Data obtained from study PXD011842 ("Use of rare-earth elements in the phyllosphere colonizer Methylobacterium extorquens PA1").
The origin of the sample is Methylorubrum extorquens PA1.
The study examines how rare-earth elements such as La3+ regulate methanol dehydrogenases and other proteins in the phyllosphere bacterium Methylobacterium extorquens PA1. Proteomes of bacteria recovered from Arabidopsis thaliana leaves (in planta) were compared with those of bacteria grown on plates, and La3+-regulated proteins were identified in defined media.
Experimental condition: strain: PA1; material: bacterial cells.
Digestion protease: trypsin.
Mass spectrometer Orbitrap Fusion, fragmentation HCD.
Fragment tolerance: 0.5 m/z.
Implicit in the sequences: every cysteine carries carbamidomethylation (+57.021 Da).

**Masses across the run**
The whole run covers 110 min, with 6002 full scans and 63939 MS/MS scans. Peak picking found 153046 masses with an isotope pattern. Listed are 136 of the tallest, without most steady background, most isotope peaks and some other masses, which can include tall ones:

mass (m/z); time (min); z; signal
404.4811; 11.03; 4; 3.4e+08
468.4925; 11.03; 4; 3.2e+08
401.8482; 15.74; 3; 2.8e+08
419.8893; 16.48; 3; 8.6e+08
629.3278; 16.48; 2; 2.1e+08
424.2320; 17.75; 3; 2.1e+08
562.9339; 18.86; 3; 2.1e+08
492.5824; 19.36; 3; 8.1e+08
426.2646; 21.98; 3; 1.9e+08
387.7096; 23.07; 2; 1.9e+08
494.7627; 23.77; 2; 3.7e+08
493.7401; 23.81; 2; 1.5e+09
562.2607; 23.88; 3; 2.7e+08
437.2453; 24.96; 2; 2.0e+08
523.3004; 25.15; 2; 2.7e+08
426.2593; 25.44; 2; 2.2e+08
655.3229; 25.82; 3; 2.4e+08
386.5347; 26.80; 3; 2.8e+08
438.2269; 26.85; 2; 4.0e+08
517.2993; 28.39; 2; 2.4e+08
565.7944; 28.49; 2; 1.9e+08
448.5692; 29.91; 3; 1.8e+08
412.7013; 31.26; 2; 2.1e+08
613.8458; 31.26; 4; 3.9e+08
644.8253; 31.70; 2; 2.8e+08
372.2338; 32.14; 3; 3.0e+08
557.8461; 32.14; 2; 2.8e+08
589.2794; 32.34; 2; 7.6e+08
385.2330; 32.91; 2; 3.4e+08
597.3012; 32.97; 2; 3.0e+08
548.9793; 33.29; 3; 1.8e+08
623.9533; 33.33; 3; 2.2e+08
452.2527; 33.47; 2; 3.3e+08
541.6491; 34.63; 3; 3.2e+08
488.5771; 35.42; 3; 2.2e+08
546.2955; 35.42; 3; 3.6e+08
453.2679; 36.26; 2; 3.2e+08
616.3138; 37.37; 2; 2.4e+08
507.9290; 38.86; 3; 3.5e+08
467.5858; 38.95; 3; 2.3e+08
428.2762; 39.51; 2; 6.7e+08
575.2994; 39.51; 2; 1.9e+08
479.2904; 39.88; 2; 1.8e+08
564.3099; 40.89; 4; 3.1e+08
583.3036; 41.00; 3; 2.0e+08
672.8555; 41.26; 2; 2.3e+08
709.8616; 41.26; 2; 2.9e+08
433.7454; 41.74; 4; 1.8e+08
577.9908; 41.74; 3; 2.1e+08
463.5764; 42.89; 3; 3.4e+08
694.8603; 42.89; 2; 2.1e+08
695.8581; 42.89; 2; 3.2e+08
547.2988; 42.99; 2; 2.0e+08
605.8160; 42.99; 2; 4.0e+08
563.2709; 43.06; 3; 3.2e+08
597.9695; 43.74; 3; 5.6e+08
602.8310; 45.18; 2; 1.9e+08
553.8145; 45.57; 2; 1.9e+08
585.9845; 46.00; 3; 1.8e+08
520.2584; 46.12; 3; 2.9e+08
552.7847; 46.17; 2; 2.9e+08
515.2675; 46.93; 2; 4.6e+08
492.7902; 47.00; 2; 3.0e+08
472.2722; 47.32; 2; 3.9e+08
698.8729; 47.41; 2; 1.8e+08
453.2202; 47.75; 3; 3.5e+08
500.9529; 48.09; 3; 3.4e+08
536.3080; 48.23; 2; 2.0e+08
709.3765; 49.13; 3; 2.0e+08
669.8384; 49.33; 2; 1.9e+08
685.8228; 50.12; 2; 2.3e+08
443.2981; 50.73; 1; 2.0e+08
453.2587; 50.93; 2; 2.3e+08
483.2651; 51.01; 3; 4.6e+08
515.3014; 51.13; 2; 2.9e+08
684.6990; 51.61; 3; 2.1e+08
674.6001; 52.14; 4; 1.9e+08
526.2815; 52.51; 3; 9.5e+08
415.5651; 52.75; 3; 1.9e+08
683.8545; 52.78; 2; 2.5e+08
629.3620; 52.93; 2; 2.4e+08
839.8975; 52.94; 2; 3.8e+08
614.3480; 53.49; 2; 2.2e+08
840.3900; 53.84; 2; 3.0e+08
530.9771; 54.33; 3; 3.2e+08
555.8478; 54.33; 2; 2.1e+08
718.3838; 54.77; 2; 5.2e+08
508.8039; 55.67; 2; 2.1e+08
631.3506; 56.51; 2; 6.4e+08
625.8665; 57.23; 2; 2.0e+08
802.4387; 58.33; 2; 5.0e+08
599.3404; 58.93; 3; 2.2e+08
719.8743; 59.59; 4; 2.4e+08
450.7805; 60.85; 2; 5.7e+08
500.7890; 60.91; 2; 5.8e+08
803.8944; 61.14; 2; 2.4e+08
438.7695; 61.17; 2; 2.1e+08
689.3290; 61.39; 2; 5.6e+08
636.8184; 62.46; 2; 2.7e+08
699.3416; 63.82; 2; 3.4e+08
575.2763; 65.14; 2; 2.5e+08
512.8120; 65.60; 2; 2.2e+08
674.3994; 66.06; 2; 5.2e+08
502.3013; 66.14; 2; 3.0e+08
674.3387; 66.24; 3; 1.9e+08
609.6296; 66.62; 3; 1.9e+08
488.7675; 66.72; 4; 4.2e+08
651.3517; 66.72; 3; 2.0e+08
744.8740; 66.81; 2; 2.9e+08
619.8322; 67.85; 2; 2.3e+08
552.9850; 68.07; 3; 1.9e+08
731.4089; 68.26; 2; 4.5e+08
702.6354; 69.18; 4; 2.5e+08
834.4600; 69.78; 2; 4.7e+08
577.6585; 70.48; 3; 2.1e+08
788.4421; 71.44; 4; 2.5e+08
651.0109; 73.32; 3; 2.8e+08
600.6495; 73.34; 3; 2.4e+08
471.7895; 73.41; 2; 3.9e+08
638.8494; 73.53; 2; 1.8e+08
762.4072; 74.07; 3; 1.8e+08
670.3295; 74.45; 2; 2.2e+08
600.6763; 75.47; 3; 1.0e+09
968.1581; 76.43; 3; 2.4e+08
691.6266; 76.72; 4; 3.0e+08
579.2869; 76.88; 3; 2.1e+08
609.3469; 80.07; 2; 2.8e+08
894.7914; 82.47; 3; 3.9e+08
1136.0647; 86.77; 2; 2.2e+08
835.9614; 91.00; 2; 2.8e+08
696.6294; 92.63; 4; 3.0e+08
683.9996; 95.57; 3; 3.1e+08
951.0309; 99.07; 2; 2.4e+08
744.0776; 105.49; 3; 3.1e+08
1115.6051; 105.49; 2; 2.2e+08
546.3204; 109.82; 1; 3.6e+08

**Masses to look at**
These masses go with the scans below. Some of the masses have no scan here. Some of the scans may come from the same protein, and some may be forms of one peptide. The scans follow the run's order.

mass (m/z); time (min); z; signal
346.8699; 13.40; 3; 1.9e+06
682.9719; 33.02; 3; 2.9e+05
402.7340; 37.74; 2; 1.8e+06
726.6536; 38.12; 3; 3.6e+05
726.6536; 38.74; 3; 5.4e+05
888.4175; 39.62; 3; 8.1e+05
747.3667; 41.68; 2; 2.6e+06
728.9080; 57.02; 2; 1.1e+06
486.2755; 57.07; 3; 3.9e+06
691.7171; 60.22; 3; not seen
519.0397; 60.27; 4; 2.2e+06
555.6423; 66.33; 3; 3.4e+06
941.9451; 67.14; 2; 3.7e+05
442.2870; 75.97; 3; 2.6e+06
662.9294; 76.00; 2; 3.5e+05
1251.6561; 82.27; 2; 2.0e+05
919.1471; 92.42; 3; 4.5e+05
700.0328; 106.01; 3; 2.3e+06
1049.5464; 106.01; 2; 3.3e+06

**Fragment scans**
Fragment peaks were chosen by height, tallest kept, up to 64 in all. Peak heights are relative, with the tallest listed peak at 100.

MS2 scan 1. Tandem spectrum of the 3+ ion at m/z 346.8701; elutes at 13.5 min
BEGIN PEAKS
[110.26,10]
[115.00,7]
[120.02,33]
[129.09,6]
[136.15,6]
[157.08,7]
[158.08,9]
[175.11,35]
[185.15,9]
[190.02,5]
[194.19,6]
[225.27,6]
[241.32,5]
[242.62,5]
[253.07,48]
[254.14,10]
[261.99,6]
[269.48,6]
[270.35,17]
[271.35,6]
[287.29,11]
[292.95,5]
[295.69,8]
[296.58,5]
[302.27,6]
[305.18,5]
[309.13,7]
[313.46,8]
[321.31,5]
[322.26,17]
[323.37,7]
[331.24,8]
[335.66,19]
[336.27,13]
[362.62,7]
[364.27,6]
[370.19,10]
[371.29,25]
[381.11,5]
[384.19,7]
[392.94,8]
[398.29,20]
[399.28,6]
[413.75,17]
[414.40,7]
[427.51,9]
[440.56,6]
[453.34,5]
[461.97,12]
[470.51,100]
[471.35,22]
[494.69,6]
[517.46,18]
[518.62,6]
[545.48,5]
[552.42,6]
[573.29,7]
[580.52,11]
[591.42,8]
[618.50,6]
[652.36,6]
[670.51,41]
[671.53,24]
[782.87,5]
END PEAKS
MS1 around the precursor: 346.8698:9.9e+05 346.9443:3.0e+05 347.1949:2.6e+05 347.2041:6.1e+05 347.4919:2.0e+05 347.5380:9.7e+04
Likeliest peptide: VLRPGGHFR (confidence 0.99)
Source protein: tRNA (guanine-N(7)-)-methyltransferase (trmB, A0A2N9ANV7, Methylorubrum extorquens)
Fragment matches: Imm-H = 110.26; Imm-F = 120.02; y1 = 175.11; b3^2 or a2 = 185.15; y5^2 = 287.29; y2 = 322.26; y6^2 = 335.66; y7^2 = 413.75; y8^2 = 470.51; y5 = 573.29; b6 = 580.52; y6 = 670.51; y6 M+1 = 671.53

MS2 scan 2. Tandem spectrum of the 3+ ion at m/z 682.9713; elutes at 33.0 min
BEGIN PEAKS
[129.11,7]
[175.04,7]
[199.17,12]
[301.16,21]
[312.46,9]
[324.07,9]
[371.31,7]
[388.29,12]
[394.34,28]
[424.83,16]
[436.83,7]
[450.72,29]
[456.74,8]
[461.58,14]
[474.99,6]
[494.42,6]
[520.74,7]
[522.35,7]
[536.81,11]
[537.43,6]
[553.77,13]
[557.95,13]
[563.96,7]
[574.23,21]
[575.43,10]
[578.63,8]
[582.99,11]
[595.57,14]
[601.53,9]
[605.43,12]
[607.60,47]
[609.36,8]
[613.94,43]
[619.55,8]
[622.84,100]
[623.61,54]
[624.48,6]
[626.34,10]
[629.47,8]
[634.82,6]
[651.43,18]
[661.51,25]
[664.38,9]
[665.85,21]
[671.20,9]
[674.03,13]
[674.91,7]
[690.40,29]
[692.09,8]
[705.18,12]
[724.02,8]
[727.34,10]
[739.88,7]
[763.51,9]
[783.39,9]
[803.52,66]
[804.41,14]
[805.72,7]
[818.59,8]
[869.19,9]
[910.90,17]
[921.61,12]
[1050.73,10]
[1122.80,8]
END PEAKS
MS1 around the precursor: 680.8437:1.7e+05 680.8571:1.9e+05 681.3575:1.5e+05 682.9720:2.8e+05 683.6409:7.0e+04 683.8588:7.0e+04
Likeliest peptide: MGRDDDIPPETGGTAETER (confidence 0.99)
Source protein: tRNA (guanine-N(7)-)-methyltransferase (trmB, A0A2N9ANV7, Methylorubrum extorquens)
Fragment matches: y3-NH3 = 388.29; y9^2 = 461.58; b10^2 = 563.96; y11^2 = 574.23; y5 = 605.43; y12-H2O^2 or b11^2 = 613.94; y12^2 = 622.84; b6 = 690.40; y7 = 763.51; b7 = 803.52; b7 M+1 = 804.41; y9 = 921.61; y10 = 1050.73

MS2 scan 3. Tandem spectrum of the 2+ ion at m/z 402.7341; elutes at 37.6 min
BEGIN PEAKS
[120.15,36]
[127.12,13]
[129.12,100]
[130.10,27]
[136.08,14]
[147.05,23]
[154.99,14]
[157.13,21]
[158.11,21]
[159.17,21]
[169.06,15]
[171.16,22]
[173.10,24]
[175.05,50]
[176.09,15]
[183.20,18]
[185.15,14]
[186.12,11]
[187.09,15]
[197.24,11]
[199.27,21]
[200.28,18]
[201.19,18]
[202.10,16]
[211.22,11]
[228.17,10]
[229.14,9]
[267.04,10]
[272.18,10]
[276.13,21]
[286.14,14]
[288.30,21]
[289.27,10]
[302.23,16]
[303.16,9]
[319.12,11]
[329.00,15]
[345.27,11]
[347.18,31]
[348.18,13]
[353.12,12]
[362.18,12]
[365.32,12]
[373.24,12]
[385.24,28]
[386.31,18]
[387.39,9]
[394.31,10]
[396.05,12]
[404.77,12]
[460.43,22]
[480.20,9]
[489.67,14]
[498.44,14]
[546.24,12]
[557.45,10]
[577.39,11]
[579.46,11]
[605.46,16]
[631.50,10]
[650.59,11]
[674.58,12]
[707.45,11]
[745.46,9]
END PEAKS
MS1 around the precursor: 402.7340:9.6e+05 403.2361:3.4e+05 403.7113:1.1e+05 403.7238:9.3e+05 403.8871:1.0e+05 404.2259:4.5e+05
Likeliest peptide: unknown

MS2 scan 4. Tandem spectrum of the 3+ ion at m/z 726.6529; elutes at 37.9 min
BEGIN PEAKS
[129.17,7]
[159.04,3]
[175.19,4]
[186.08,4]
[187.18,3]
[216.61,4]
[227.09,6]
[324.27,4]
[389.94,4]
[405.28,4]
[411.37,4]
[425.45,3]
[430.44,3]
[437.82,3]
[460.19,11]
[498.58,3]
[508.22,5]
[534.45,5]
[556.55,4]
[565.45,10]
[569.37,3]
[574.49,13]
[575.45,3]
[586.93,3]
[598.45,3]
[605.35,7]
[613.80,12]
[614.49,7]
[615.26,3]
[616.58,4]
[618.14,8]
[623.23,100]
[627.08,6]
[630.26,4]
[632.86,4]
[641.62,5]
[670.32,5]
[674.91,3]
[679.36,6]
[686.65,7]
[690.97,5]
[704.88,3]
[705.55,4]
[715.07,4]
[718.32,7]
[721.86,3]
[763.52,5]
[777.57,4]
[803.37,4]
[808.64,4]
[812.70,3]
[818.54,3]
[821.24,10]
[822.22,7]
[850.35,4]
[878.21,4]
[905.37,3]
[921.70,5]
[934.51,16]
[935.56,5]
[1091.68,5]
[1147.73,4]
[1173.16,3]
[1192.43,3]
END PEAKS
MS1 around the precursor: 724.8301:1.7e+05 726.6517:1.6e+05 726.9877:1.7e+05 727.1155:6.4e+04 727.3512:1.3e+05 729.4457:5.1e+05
Compared with scan 2, the neutral mass is about 131.04 Da heavier. Shared peaks include that scan's y5, y7, y11^2 and y12^2. Shifted by that mass: that scan's b6 to 821.24 (b7 here), b7 to 934.51 (b8 here).
Likeliest peptide: MMGRDDDIPPETGGTAETER (confidence 0.99)
Source protein: tRNA (guanine-N(7)-)-methyltransferase (trmB, A0A2N9ANV7, Methylorubrum extorquens)
Fragment matches: y1 = 175.19; y3 = 405.28; y4 = 534.45; y11^2 = 574.49; y5 = 605.35; y12-H2O^2 = 613.80; y12^2 = 623.23; y7 = 763.52; b7 = 821.24; b7 M+1 = 822.22; b8 = 934.51; b8 M+1 = 935.56; y11 = 1147.73

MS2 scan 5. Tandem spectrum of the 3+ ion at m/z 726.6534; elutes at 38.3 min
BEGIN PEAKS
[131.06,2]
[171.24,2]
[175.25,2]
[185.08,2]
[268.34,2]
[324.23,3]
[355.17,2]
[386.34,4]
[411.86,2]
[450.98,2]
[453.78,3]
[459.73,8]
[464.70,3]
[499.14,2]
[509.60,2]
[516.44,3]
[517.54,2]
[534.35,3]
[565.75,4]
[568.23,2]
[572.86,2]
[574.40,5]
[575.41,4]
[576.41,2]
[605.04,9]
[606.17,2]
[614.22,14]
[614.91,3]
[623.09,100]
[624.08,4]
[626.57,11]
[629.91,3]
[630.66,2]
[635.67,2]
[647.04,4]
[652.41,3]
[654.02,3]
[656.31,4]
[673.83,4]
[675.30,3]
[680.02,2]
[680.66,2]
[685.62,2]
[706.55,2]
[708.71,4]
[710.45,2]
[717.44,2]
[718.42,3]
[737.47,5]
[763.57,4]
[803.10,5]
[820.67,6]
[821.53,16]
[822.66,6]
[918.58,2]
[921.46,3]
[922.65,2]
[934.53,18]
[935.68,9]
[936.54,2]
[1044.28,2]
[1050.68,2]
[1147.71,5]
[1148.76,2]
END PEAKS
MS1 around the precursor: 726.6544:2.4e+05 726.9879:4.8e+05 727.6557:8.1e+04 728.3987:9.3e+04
Same precursor as scan 4 and at about the same time. Recurring here: that scan's b7, b8, y1, y4, y7, y11 and y12^2.
Likeliest peptide: MMGRDDDIPPETGGTAETER (confidence 0.99)
Source protein: tRNA (guanine-N(7)-)-methyltransferase (trmB, A0A2N9ANV7, Methylorubrum extorquens)
Fragment matches: y1 = 175.25; y4 = 534.35; y12-H2O^2 = 614.22; y12^2 = 623.09; b13^2 = 708.71; y7 = 763.57; y8 = 820.67; b7 = 821.53; b7 M+1 = 822.66; b8 = 934.53; b8 M+1 = 935.68; y10 = 1050.68; y11 = 1147.71; y11 M+1 = 1148.76

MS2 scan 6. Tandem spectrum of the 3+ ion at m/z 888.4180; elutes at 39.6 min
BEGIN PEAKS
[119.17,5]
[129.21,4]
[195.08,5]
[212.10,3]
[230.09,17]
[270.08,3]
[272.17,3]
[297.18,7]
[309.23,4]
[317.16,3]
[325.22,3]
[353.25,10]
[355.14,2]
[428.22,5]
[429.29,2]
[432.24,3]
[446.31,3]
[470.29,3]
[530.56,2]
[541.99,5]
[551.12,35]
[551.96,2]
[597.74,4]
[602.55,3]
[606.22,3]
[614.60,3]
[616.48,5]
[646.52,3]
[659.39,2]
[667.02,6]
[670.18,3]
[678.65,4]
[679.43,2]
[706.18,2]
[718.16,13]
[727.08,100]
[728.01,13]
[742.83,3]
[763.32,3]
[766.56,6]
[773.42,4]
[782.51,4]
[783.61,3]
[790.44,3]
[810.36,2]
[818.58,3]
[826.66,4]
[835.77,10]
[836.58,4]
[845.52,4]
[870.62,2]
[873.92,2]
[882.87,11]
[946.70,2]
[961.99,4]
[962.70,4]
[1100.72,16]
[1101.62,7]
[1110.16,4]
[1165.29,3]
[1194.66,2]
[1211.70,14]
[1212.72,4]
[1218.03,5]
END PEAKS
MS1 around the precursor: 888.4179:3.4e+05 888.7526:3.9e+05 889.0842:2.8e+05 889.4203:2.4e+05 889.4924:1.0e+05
Likeliest peptide: TQSEPAKPGDEAPPGTPGTGENLCPR (confidence 0.99)
Source protein: Chaperone protein DnaJ (Mchl_5172, B7KUZ5, Methylorubrum extorquens)
Fragment matches: b2 = 230.09; b3 = 317.16; y3 = 432.24; b4 = 446.31; y10^2 = 551.12; y5 = 659.39; y14-H2O^2 = 718.16; y14^2 = 727.08; b16^2 = 782.51; y7 = 845.52; precursor-H2O^3 = 882.87; y8 = 946.70; y10 = 1100.72; y10 M+1 = 1101.62; b12-NH3 = 1194.66; b12 = 1211.70; b12 M+1 = 1212.72

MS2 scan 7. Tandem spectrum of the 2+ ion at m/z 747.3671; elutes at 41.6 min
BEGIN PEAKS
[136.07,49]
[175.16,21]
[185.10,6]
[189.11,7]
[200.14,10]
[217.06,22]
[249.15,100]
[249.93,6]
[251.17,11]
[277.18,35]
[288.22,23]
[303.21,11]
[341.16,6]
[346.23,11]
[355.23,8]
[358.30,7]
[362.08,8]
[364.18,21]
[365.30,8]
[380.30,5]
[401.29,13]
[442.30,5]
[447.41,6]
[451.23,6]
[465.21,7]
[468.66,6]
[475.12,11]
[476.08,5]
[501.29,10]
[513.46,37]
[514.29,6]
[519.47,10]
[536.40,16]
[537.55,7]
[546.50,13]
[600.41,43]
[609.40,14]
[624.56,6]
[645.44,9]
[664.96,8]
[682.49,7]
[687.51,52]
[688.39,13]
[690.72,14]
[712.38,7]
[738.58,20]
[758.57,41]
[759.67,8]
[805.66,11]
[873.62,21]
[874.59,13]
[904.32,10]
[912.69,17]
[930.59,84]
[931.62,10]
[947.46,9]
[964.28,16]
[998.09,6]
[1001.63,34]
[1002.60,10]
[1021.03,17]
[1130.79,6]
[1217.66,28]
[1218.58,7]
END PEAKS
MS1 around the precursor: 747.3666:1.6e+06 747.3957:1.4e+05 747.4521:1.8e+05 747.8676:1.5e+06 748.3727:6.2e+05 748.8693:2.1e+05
Likeliest peptide: LYSEAGDASSPLQR (confidence 0.99)
Source protein: AsmA-like C-terminal domain-containing protein (KEC54_18655, A0AAX3WAH9, Methylorubrum extorquens)
Fragment matches: Imm-Y = 136.07; y1 = 175.16; a2 = 249.15; b2 = 277.18; y2 = 303.21; b3-H2O = 346.23; b3 = 364.18; a4 = 465.21; y10^2 = 501.29; y4 = 513.46; y4 M+1 = 514.29; a5 = 536.40; b5-H2O = 546.50; y5 = 600.41; y12^2 = 609.40; y6 = 687.51; y6 M+1 = 688.39; precursor-H2O^2 = 738.58; y7 = 758.57; y7 M+1 = 759.67; y8 = 873.62; y8 M+1 = 874.59; y9 = 930.59; y9 M+1 = 931.62; y10 = 1001.63; y10 M+1 = 1002.60; y11 = 1130.79; y12 = 1217.66; y12 M+1 = 1218.58

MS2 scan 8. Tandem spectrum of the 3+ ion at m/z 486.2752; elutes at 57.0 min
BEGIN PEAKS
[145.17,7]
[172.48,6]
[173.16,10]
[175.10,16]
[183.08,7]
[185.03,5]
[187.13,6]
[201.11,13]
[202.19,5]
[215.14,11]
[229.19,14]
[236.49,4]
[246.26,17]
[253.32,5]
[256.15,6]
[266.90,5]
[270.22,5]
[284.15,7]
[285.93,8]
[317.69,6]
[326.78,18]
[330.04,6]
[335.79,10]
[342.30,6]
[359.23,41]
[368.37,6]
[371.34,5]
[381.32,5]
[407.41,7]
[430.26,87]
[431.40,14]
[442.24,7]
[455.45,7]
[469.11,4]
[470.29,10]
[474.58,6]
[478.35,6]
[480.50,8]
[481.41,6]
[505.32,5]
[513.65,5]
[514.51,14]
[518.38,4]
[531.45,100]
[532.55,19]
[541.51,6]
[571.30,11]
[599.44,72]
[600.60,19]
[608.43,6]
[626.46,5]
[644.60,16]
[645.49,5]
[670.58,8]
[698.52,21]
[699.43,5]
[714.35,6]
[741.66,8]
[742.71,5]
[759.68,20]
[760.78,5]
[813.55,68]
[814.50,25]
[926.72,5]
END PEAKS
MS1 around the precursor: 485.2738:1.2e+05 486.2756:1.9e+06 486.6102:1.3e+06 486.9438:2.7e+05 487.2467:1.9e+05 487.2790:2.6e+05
Likeliest peptide: IRAEEVDLTALAR (confidence 0.99)
Source protein: AsmA-like C-terminal domain-containing protein (KEC54_18655, A0AAX3WAH9, Methylorubrum extorquens)
Fragment matches: y1 = 175.10; y2-NH3 = 229.19; y2 = 246.26; b2-NH3 = 253.32; b2 = 270.22; y3-NH3 = 342.30; y3 = 359.23; b7^2 = 407.41; y4 or y8^2 = 430.26; b4 = 470.29; precursor-H2O^3 = 480.50; b9^2 = 514.51; y5 = 531.45; y5 M+1 = 532.55; b5 = 599.44; b5 M+1 = 600.60; y6 = 644.60; y6 M+1 = 645.49; b6 = 698.52; b6 M+1 = 699.43; y7 = 759.68; y7 M+1 = 760.78; b7 = 813.55; b7 M+1 = 814.50; b8 = 926.72

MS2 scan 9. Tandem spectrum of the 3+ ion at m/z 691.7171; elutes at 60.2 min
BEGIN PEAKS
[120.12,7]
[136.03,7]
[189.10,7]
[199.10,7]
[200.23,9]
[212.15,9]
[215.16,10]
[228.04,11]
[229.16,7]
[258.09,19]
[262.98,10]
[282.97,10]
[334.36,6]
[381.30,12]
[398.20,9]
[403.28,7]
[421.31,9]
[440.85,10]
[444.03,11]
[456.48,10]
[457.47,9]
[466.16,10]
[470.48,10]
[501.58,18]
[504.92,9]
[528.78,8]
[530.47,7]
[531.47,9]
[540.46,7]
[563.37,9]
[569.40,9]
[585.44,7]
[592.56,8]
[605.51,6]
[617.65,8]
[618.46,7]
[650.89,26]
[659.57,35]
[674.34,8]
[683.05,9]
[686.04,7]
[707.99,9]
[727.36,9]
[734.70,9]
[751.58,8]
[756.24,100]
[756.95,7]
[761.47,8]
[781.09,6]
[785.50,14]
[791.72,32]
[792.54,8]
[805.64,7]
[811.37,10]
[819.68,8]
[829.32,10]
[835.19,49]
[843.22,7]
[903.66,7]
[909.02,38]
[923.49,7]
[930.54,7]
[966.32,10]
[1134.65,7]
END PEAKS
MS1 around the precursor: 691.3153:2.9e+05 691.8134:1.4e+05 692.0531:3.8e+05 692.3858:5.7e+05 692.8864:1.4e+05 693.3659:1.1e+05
Likeliest peptide: AADFSAPIGALRPAGVIGHPR (confidence 0.99)
Source protein: Putative Fumarylacetoacetate (FAA) hydrolase (TK0001_2228, A0A2N9ANU2, Methylorubrum extorquens)
Fragment matches: Imm-F = 120.12; b3 = 258.09; y4 = 466.16; y10^2 = 530.47; b6 = 563.37; y13^2 = 650.89; precursor-H2O^3 = 686.04; y15^2 = 756.24; y16^2 = 791.72; y17^2 = 835.19; y9 = 903.66; y19^2 = 966.32

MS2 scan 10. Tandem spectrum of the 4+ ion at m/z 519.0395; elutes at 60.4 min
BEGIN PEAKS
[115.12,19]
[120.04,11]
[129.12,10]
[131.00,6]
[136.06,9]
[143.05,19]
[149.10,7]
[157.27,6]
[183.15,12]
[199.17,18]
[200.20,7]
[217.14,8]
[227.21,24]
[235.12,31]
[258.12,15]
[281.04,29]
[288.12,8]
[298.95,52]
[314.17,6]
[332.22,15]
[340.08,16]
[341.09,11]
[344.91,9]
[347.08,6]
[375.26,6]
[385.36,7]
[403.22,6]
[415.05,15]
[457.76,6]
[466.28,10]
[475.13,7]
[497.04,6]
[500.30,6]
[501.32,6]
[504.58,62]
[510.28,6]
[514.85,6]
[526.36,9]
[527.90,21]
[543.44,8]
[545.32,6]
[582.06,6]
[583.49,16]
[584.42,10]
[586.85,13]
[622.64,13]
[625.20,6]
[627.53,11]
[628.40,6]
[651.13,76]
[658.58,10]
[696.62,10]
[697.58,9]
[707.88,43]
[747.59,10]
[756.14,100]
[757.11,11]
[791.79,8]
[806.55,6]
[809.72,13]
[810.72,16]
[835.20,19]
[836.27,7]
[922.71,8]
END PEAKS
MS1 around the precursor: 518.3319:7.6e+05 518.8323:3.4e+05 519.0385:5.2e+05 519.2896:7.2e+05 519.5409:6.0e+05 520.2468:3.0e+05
The same neutral mass as scan 9, in a different charge state and at about the same time. The peaks in common include that scan's b3, y4, y13^2, y15^2, y16^2 and y17^2.
Likeliest peptide: AADFSAPIGALRPAGVIGHPR (confidence 0.99)
Source protein: Putative Fumarylacetoacetate (FAA) hydrolase (TK0001_2228, A0A2N9ANU2, Methylorubrum extorquens)
Fragment matches: a2 = 115.12; Imm-F = 120.04; b2 = 143.05; b3 = 258.12; y4 = 466.28; y15^3 = 504.58; b6-H2O = 545.32; y11^2 = 586.85; y12^2 = 622.64; y13^2 = 651.13; y14^2 = 707.88; y15^2 = 756.14; y16^2 = 791.79; y8 = 806.55; y17^2 = 835.20

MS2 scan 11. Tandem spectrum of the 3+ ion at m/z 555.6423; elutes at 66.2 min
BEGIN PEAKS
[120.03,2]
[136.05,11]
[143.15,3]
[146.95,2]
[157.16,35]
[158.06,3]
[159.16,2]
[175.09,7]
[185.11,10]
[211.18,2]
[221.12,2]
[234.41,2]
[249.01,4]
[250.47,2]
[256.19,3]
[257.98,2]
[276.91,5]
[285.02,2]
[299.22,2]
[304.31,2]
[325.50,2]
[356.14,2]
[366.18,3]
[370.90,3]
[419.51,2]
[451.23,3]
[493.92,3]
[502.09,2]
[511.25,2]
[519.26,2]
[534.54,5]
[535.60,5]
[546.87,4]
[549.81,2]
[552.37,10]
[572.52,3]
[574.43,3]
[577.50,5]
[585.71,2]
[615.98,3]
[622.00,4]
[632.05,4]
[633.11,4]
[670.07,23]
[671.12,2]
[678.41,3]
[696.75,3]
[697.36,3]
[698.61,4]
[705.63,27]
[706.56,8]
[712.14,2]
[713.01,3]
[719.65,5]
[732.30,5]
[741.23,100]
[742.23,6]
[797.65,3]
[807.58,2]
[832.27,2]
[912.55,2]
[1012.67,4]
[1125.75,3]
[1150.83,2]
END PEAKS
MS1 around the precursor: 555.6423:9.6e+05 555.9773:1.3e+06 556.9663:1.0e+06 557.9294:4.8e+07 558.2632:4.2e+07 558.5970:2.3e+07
Likeliest peptide: ALAAGRLPSYLTFER (confidence 0.99)
Source protein: tRNA (guanine-N(7)-)-methyltransferase (trmB, A0A2N9ANV7, Methylorubrum extorquens)
Fragment matches: Imm-Y = 136.05; a2 or y1-H2O = 157.16; y1 = 175.09; b2 = 185.11; b3 = 256.19; b9^2 = 419.51; y3 = 451.23; y4 = 552.37; y11^2 = 670.07; y12^2 = 705.63; y13^2 = 741.23; y14^2 = 797.65; y8 = 1012.67; y9 = 1125.75

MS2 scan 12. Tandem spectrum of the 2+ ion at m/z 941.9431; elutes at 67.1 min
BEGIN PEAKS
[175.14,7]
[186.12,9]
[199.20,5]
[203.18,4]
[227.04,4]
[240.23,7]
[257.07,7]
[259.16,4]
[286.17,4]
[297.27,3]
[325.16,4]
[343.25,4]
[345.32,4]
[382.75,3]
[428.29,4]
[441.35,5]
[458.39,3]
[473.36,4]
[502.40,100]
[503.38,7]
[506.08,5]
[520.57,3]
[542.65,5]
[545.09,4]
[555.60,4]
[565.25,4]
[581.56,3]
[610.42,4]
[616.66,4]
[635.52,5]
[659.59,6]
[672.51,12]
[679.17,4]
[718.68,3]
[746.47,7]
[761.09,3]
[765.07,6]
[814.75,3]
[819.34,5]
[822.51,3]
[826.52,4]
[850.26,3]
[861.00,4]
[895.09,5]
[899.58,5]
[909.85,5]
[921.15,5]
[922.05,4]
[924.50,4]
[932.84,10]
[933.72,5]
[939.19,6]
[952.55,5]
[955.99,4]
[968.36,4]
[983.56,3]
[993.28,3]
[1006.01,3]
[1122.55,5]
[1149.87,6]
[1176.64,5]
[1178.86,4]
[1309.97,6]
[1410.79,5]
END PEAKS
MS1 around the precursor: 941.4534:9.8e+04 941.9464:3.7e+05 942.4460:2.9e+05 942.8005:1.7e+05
Likeliest peptide: VSASQTCGCLFGIPTER (confidence 0.99)
Source protein: Sensor protein FixL (KEC54_19275, A0AAX3WC18, Methylorubrum extorquens)
Fragment matches: y1 = 175.14; b3-H2O = 240.23; b4 = 345.32; b5 = 473.36; y4 = 502.40; y4 M+1 = 503.38; y6 = 672.51; y12 = 1410.79

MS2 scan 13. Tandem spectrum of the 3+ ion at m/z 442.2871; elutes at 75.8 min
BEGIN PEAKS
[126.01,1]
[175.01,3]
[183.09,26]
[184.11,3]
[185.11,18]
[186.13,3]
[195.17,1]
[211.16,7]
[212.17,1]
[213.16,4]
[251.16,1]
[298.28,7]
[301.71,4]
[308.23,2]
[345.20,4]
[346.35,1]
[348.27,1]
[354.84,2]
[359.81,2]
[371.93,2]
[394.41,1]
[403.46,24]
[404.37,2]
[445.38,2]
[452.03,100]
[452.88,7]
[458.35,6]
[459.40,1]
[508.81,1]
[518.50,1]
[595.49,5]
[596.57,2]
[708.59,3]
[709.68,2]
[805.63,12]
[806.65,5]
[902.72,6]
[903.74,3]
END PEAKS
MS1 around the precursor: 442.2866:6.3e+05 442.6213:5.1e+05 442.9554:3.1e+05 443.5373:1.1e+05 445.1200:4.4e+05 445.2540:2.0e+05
Likeliest peptide: LVPLPPLHIGLR (confidence 0.99)
Source protein: AsmA-like C-terminal domain-containing protein (KEC54_18655, A0AAX3WAH9, Methylorubrum extorquens)
Fragment matches: y1 = 175.01; a2 = 185.11; b2 = 213.16; y5^2 = 298.28; y8^3 = 301.71; y3 = 345.20; y6^2 = 354.84; y10^3 = 371.93; y7^2 = 403.46; y8^2 = 452.03; y4 = 458.35; y4 M+1 = 459.40; y5 = 595.49; y5 M+1 = 596.57; y6 = 708.59; y6 M+1 = 709.68; y7 = 805.63; y7 M+1 = 806.65; y8 = 902.72; y8 M+1 = 903.74

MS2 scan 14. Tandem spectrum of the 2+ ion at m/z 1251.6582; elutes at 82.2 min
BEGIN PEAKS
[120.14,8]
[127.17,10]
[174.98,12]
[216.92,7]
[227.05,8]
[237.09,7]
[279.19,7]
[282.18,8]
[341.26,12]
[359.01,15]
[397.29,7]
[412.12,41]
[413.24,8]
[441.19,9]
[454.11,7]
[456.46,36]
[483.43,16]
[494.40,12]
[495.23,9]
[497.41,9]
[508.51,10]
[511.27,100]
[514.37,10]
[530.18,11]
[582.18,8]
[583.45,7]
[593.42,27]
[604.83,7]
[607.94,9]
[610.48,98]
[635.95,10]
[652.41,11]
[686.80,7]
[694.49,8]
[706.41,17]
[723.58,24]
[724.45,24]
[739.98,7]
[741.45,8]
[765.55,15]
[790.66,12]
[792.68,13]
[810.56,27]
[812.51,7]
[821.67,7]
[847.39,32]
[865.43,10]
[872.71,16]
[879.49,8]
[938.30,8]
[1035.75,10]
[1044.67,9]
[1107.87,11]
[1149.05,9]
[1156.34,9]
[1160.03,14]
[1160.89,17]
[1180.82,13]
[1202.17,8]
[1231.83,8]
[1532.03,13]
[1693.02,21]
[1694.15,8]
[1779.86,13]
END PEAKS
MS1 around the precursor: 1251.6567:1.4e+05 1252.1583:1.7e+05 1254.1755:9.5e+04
Likeliest peptide: NPEAVVISPGPCTPAEAGVSLPAIR (confidence 0.90)
Source protein: Aminodeoxychorismate/anthranilate synthase component II (KEC54_22025, A0AAX3WC43, Methylorubrum extorquens)
Fragment matches: y1 = 174.98; b3 = 341.26; b4 = 412.12; b4 M+1 = 413.24; y4 = 456.46; a5 = 483.43; b5-NH3 = 494.40; b5 = 511.27; b6-NH3 = 593.42; b6 = 610.48; b7-NH3 = 706.41; b7 = 723.58; b8-H2O = 792.68; b8 = 810.56; y8 = 812.51; y17^2 = 847.39; a9 = 879.49; y19-H2O^2 = 938.30; b11-NH3 = 1044.67; y12 = 1180.82; y17 = 1693.02; y17 M+1 = 1694.15; y18 = 1779.86

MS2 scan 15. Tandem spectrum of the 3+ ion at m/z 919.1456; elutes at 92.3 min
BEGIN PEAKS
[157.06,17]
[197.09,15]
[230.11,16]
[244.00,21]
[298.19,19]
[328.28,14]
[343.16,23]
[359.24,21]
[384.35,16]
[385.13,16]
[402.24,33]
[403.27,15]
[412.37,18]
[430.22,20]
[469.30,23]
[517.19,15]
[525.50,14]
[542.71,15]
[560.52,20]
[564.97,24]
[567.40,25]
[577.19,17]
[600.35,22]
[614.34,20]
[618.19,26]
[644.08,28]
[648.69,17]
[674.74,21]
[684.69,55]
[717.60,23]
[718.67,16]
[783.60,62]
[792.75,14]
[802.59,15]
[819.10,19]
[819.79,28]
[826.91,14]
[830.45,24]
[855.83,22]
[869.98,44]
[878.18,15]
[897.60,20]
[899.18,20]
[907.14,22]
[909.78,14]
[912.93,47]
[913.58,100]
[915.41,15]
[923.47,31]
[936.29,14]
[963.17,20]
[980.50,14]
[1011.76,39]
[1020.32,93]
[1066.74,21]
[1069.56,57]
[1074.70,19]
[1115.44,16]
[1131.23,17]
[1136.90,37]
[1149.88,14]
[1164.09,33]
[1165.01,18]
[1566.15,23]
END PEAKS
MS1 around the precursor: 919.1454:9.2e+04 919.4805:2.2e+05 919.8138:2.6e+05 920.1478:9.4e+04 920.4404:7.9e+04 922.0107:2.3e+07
Likeliest peptide: SGDGLGMVDVSTAPTPAAVLDKLEVNAK (confidence 0.90)
Source protein: AsmA-like C-terminal domain-containing protein (KEC54_18655, A0AAX3WAH9, Methylorubrum extorquens)
Fragment matches: b5-H2O = 412.37; b5 = 430.22; b6-H2O = 469.30; y5 = 560.52; y10^2 = 564.97; b7-H2O or y11^2 = 600.35; y13^2 = 684.69; b8 = 717.60; y15^2 = 783.60; y16^2 = 819.10; y17^2 = 869.98; y18^2 = 912.93; y20^2 = 1020.32; y21^2 = 1069.56; y23^2 = 1164.09; y15 = 1566.15

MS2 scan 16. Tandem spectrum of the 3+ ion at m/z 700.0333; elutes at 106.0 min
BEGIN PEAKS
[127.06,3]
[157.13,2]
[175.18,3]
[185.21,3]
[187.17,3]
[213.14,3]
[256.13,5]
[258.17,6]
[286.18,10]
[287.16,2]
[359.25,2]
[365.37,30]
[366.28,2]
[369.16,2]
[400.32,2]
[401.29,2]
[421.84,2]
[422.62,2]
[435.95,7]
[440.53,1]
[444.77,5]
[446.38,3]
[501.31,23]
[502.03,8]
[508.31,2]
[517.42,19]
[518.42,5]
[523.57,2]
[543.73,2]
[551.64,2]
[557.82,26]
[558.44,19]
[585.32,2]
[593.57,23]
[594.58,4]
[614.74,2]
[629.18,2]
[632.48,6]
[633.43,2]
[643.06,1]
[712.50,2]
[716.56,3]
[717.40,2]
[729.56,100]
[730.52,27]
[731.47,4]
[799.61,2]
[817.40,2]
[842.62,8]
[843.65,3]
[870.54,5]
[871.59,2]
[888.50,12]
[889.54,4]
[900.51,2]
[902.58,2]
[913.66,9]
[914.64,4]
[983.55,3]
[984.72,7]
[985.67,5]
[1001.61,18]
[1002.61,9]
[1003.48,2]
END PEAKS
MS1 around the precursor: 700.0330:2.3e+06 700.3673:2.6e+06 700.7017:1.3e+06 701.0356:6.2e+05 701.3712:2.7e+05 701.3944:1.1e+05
Likeliest peptide: VWDEDATALLAALPDASLAR (confidence 0.99)
Source protein: tRNA (guanine-N(7)-)-methyltransferase (trmB, A0A2N9ANV7, Methylorubrum extorquens)
Fragment matches: y1 = 175.18; b2 = 286.18; y7^2 = 365.37; y8^2 = 421.84; y4 = 446.38; b9^2 = 501.31; y5 = 517.42; y5 M+1 = 518.42; b10^2 = 557.82; b11^2 = 593.57; b12^2 = 629.18; y6 = 632.48; y6 M+1 = 633.43; b6 = 716.56; b6 M+1 = 717.40; y7 = 729.56; y7 M+1 = 730.52; y8 = 842.62; y8 M+1 = 843.65; b8 = 888.50; b8 M+1 = 889.54; y9 = 913.66; y9 M+1 = 914.64; b9-H2O = 983.55; y10 = 984.72; y10 M+1 = 985.67; b9 = 1001.61; b9 M+1 = 1002.61

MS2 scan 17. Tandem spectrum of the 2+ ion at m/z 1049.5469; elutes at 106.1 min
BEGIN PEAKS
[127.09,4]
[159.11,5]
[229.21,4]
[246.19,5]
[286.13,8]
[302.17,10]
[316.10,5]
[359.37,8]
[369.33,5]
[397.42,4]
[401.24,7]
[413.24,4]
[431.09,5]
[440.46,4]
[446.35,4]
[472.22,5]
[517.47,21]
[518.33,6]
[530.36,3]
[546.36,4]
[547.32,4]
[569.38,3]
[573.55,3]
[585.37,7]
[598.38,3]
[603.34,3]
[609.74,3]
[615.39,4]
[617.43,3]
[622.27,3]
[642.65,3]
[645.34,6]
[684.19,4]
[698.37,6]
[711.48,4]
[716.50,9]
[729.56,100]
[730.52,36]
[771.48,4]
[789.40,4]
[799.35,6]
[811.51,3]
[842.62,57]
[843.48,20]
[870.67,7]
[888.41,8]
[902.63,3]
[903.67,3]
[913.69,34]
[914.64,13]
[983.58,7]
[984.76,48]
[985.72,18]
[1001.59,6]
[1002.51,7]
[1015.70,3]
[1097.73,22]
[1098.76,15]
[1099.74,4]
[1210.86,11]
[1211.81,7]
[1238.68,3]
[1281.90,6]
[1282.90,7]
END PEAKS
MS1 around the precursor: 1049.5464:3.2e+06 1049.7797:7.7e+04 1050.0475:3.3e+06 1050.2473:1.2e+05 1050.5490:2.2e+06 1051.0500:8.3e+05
The same neutral mass as scan 16, at another charge and at about the same time. Recurring here: that scan's b8, b9, y4, y5, y7, y8, y9 and y10.
Likeliest peptide: VWDEDATALLAALPDASLAR (confidence 0.99)
Source protein: tRNA (guanine-N(7)-)-methyltransferase (trmB, A0A2N9ANV7, Methylorubrum extorquens)
Fragment matches: Imm-W = 159.11; y2-NH3 = 229.21; y2 = 246.19; b2 = 286.13; y3 = 359.37; b3 = 401.24; y4 = 446.35; y5 = 517.47; y5 M+1 = 518.33; b4 = 530.36; y6-NH3 = 615.39; a5 = 617.43; b5 = 645.34; b6-H2O = 698.37; y7-H2O = 711.48; b6 = 716.50; y7 = 729.56; y7 M+1 = 730.52; a7 = 789.40; y8 = 842.62; y8 M+1 = 843.48; b8 = 888.41; y9 = 913.69; y9 M+1 = 914.64; b9-H2O = 983.58; y10 = 984.76; y10 M+1 = 985.72; b9 = 1001.59; y11 = 1097.73; y11 M+1 = 1098.76; y12 = 1210.86; y12 M+1 = 1211.81; b12-H2O = 1238.68; y13 = 1281.90

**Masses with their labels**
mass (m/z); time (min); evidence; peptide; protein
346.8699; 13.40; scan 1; VLRPGGHFR; trmB
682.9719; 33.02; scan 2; MGRDDDIPPETGGTAETER; trmB
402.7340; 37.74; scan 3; unlabelled; -
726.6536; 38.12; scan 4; MMGRDDDIPPETGGTAETER; trmB
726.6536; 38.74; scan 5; MMGRDDDIPPETGGTAETER; trmB
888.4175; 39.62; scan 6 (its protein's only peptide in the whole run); TQSEPAKPGDEAPPGTPGTGENLCPR; Chaperone protein DnaJ (B7KUZ5) (rests on one peptide)
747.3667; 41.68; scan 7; LYSEAGDASSPLQR; AsmA-like C-terminal domain-containing protein (A0AAX3WAH9)
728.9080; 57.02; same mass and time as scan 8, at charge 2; IRAEEVDLTALAR; AsmA-like C-terminal domain-containing protein (A0AAX3WAH9)
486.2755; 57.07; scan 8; IRAEEVDLTALAR; AsmA-like C-terminal domain-containing protein (A0AAX3WAH9)
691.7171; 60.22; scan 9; AADFSAPIGALRPAGVIGHPR; Putative Fumarylacetoacetate (FAA) hydrolase (A0A2N9ANU2)
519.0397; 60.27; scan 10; AADFSAPIGALRPAGVIGHPR; Putative Fumarylacetoacetate (FAA) hydrolase (A0A2N9ANU2)
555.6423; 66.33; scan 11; ALAAGRLPSYLTFER; trmB
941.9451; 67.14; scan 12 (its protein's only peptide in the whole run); VSASQTCGCLFGIPTER; Sensor protein FixL (A0AAX3WC18) (rests on one peptide)
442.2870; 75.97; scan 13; LVPLPPLHIGLR; AsmA-like C-terminal domain-containing protein (A0AAX3WAH9)
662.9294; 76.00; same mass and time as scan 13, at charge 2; LVPLPPLHIGLR; AsmA-like C-terminal domain-containing protein (A0AAX3WAH9)
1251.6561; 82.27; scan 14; NPEAVVISPGPCTPAEAGVSLPAIR; Aminodeoxychorismate/anthranilate synthase component II (A0AAX3WC43)
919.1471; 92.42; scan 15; SGDGLGMVDVSTAPTPAAVLDKLEVNAK; AsmA-like C-terminal domain-containing protein (A0AAX3WAH9)
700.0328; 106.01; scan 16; VWDEDATALLAALPDASLAR; trmB
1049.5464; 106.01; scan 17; VWDEDATALLAALPDASLAR; trmB

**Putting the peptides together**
- Scans 1, 2, 4, 5, 11, 16 and 17: 5 peptides of tRNA (guanine-N(7)-)-methyltransferase (trmB, A0A2N9ANV7, Methylorubrum extorquens). These scans cover residues 1-20, 121-140, 171-179 and 227-241 of its 245 residues.
- Scans 7, 8, 13 and 15: 4 peptides of AsmA-like C-terminal domain-containing protein (KEC54_18655, A0AAX3WAH9, Methylorubrum extorquens). These scans cover residues 166-192, 404-415 and 603-630 of its 632 residues.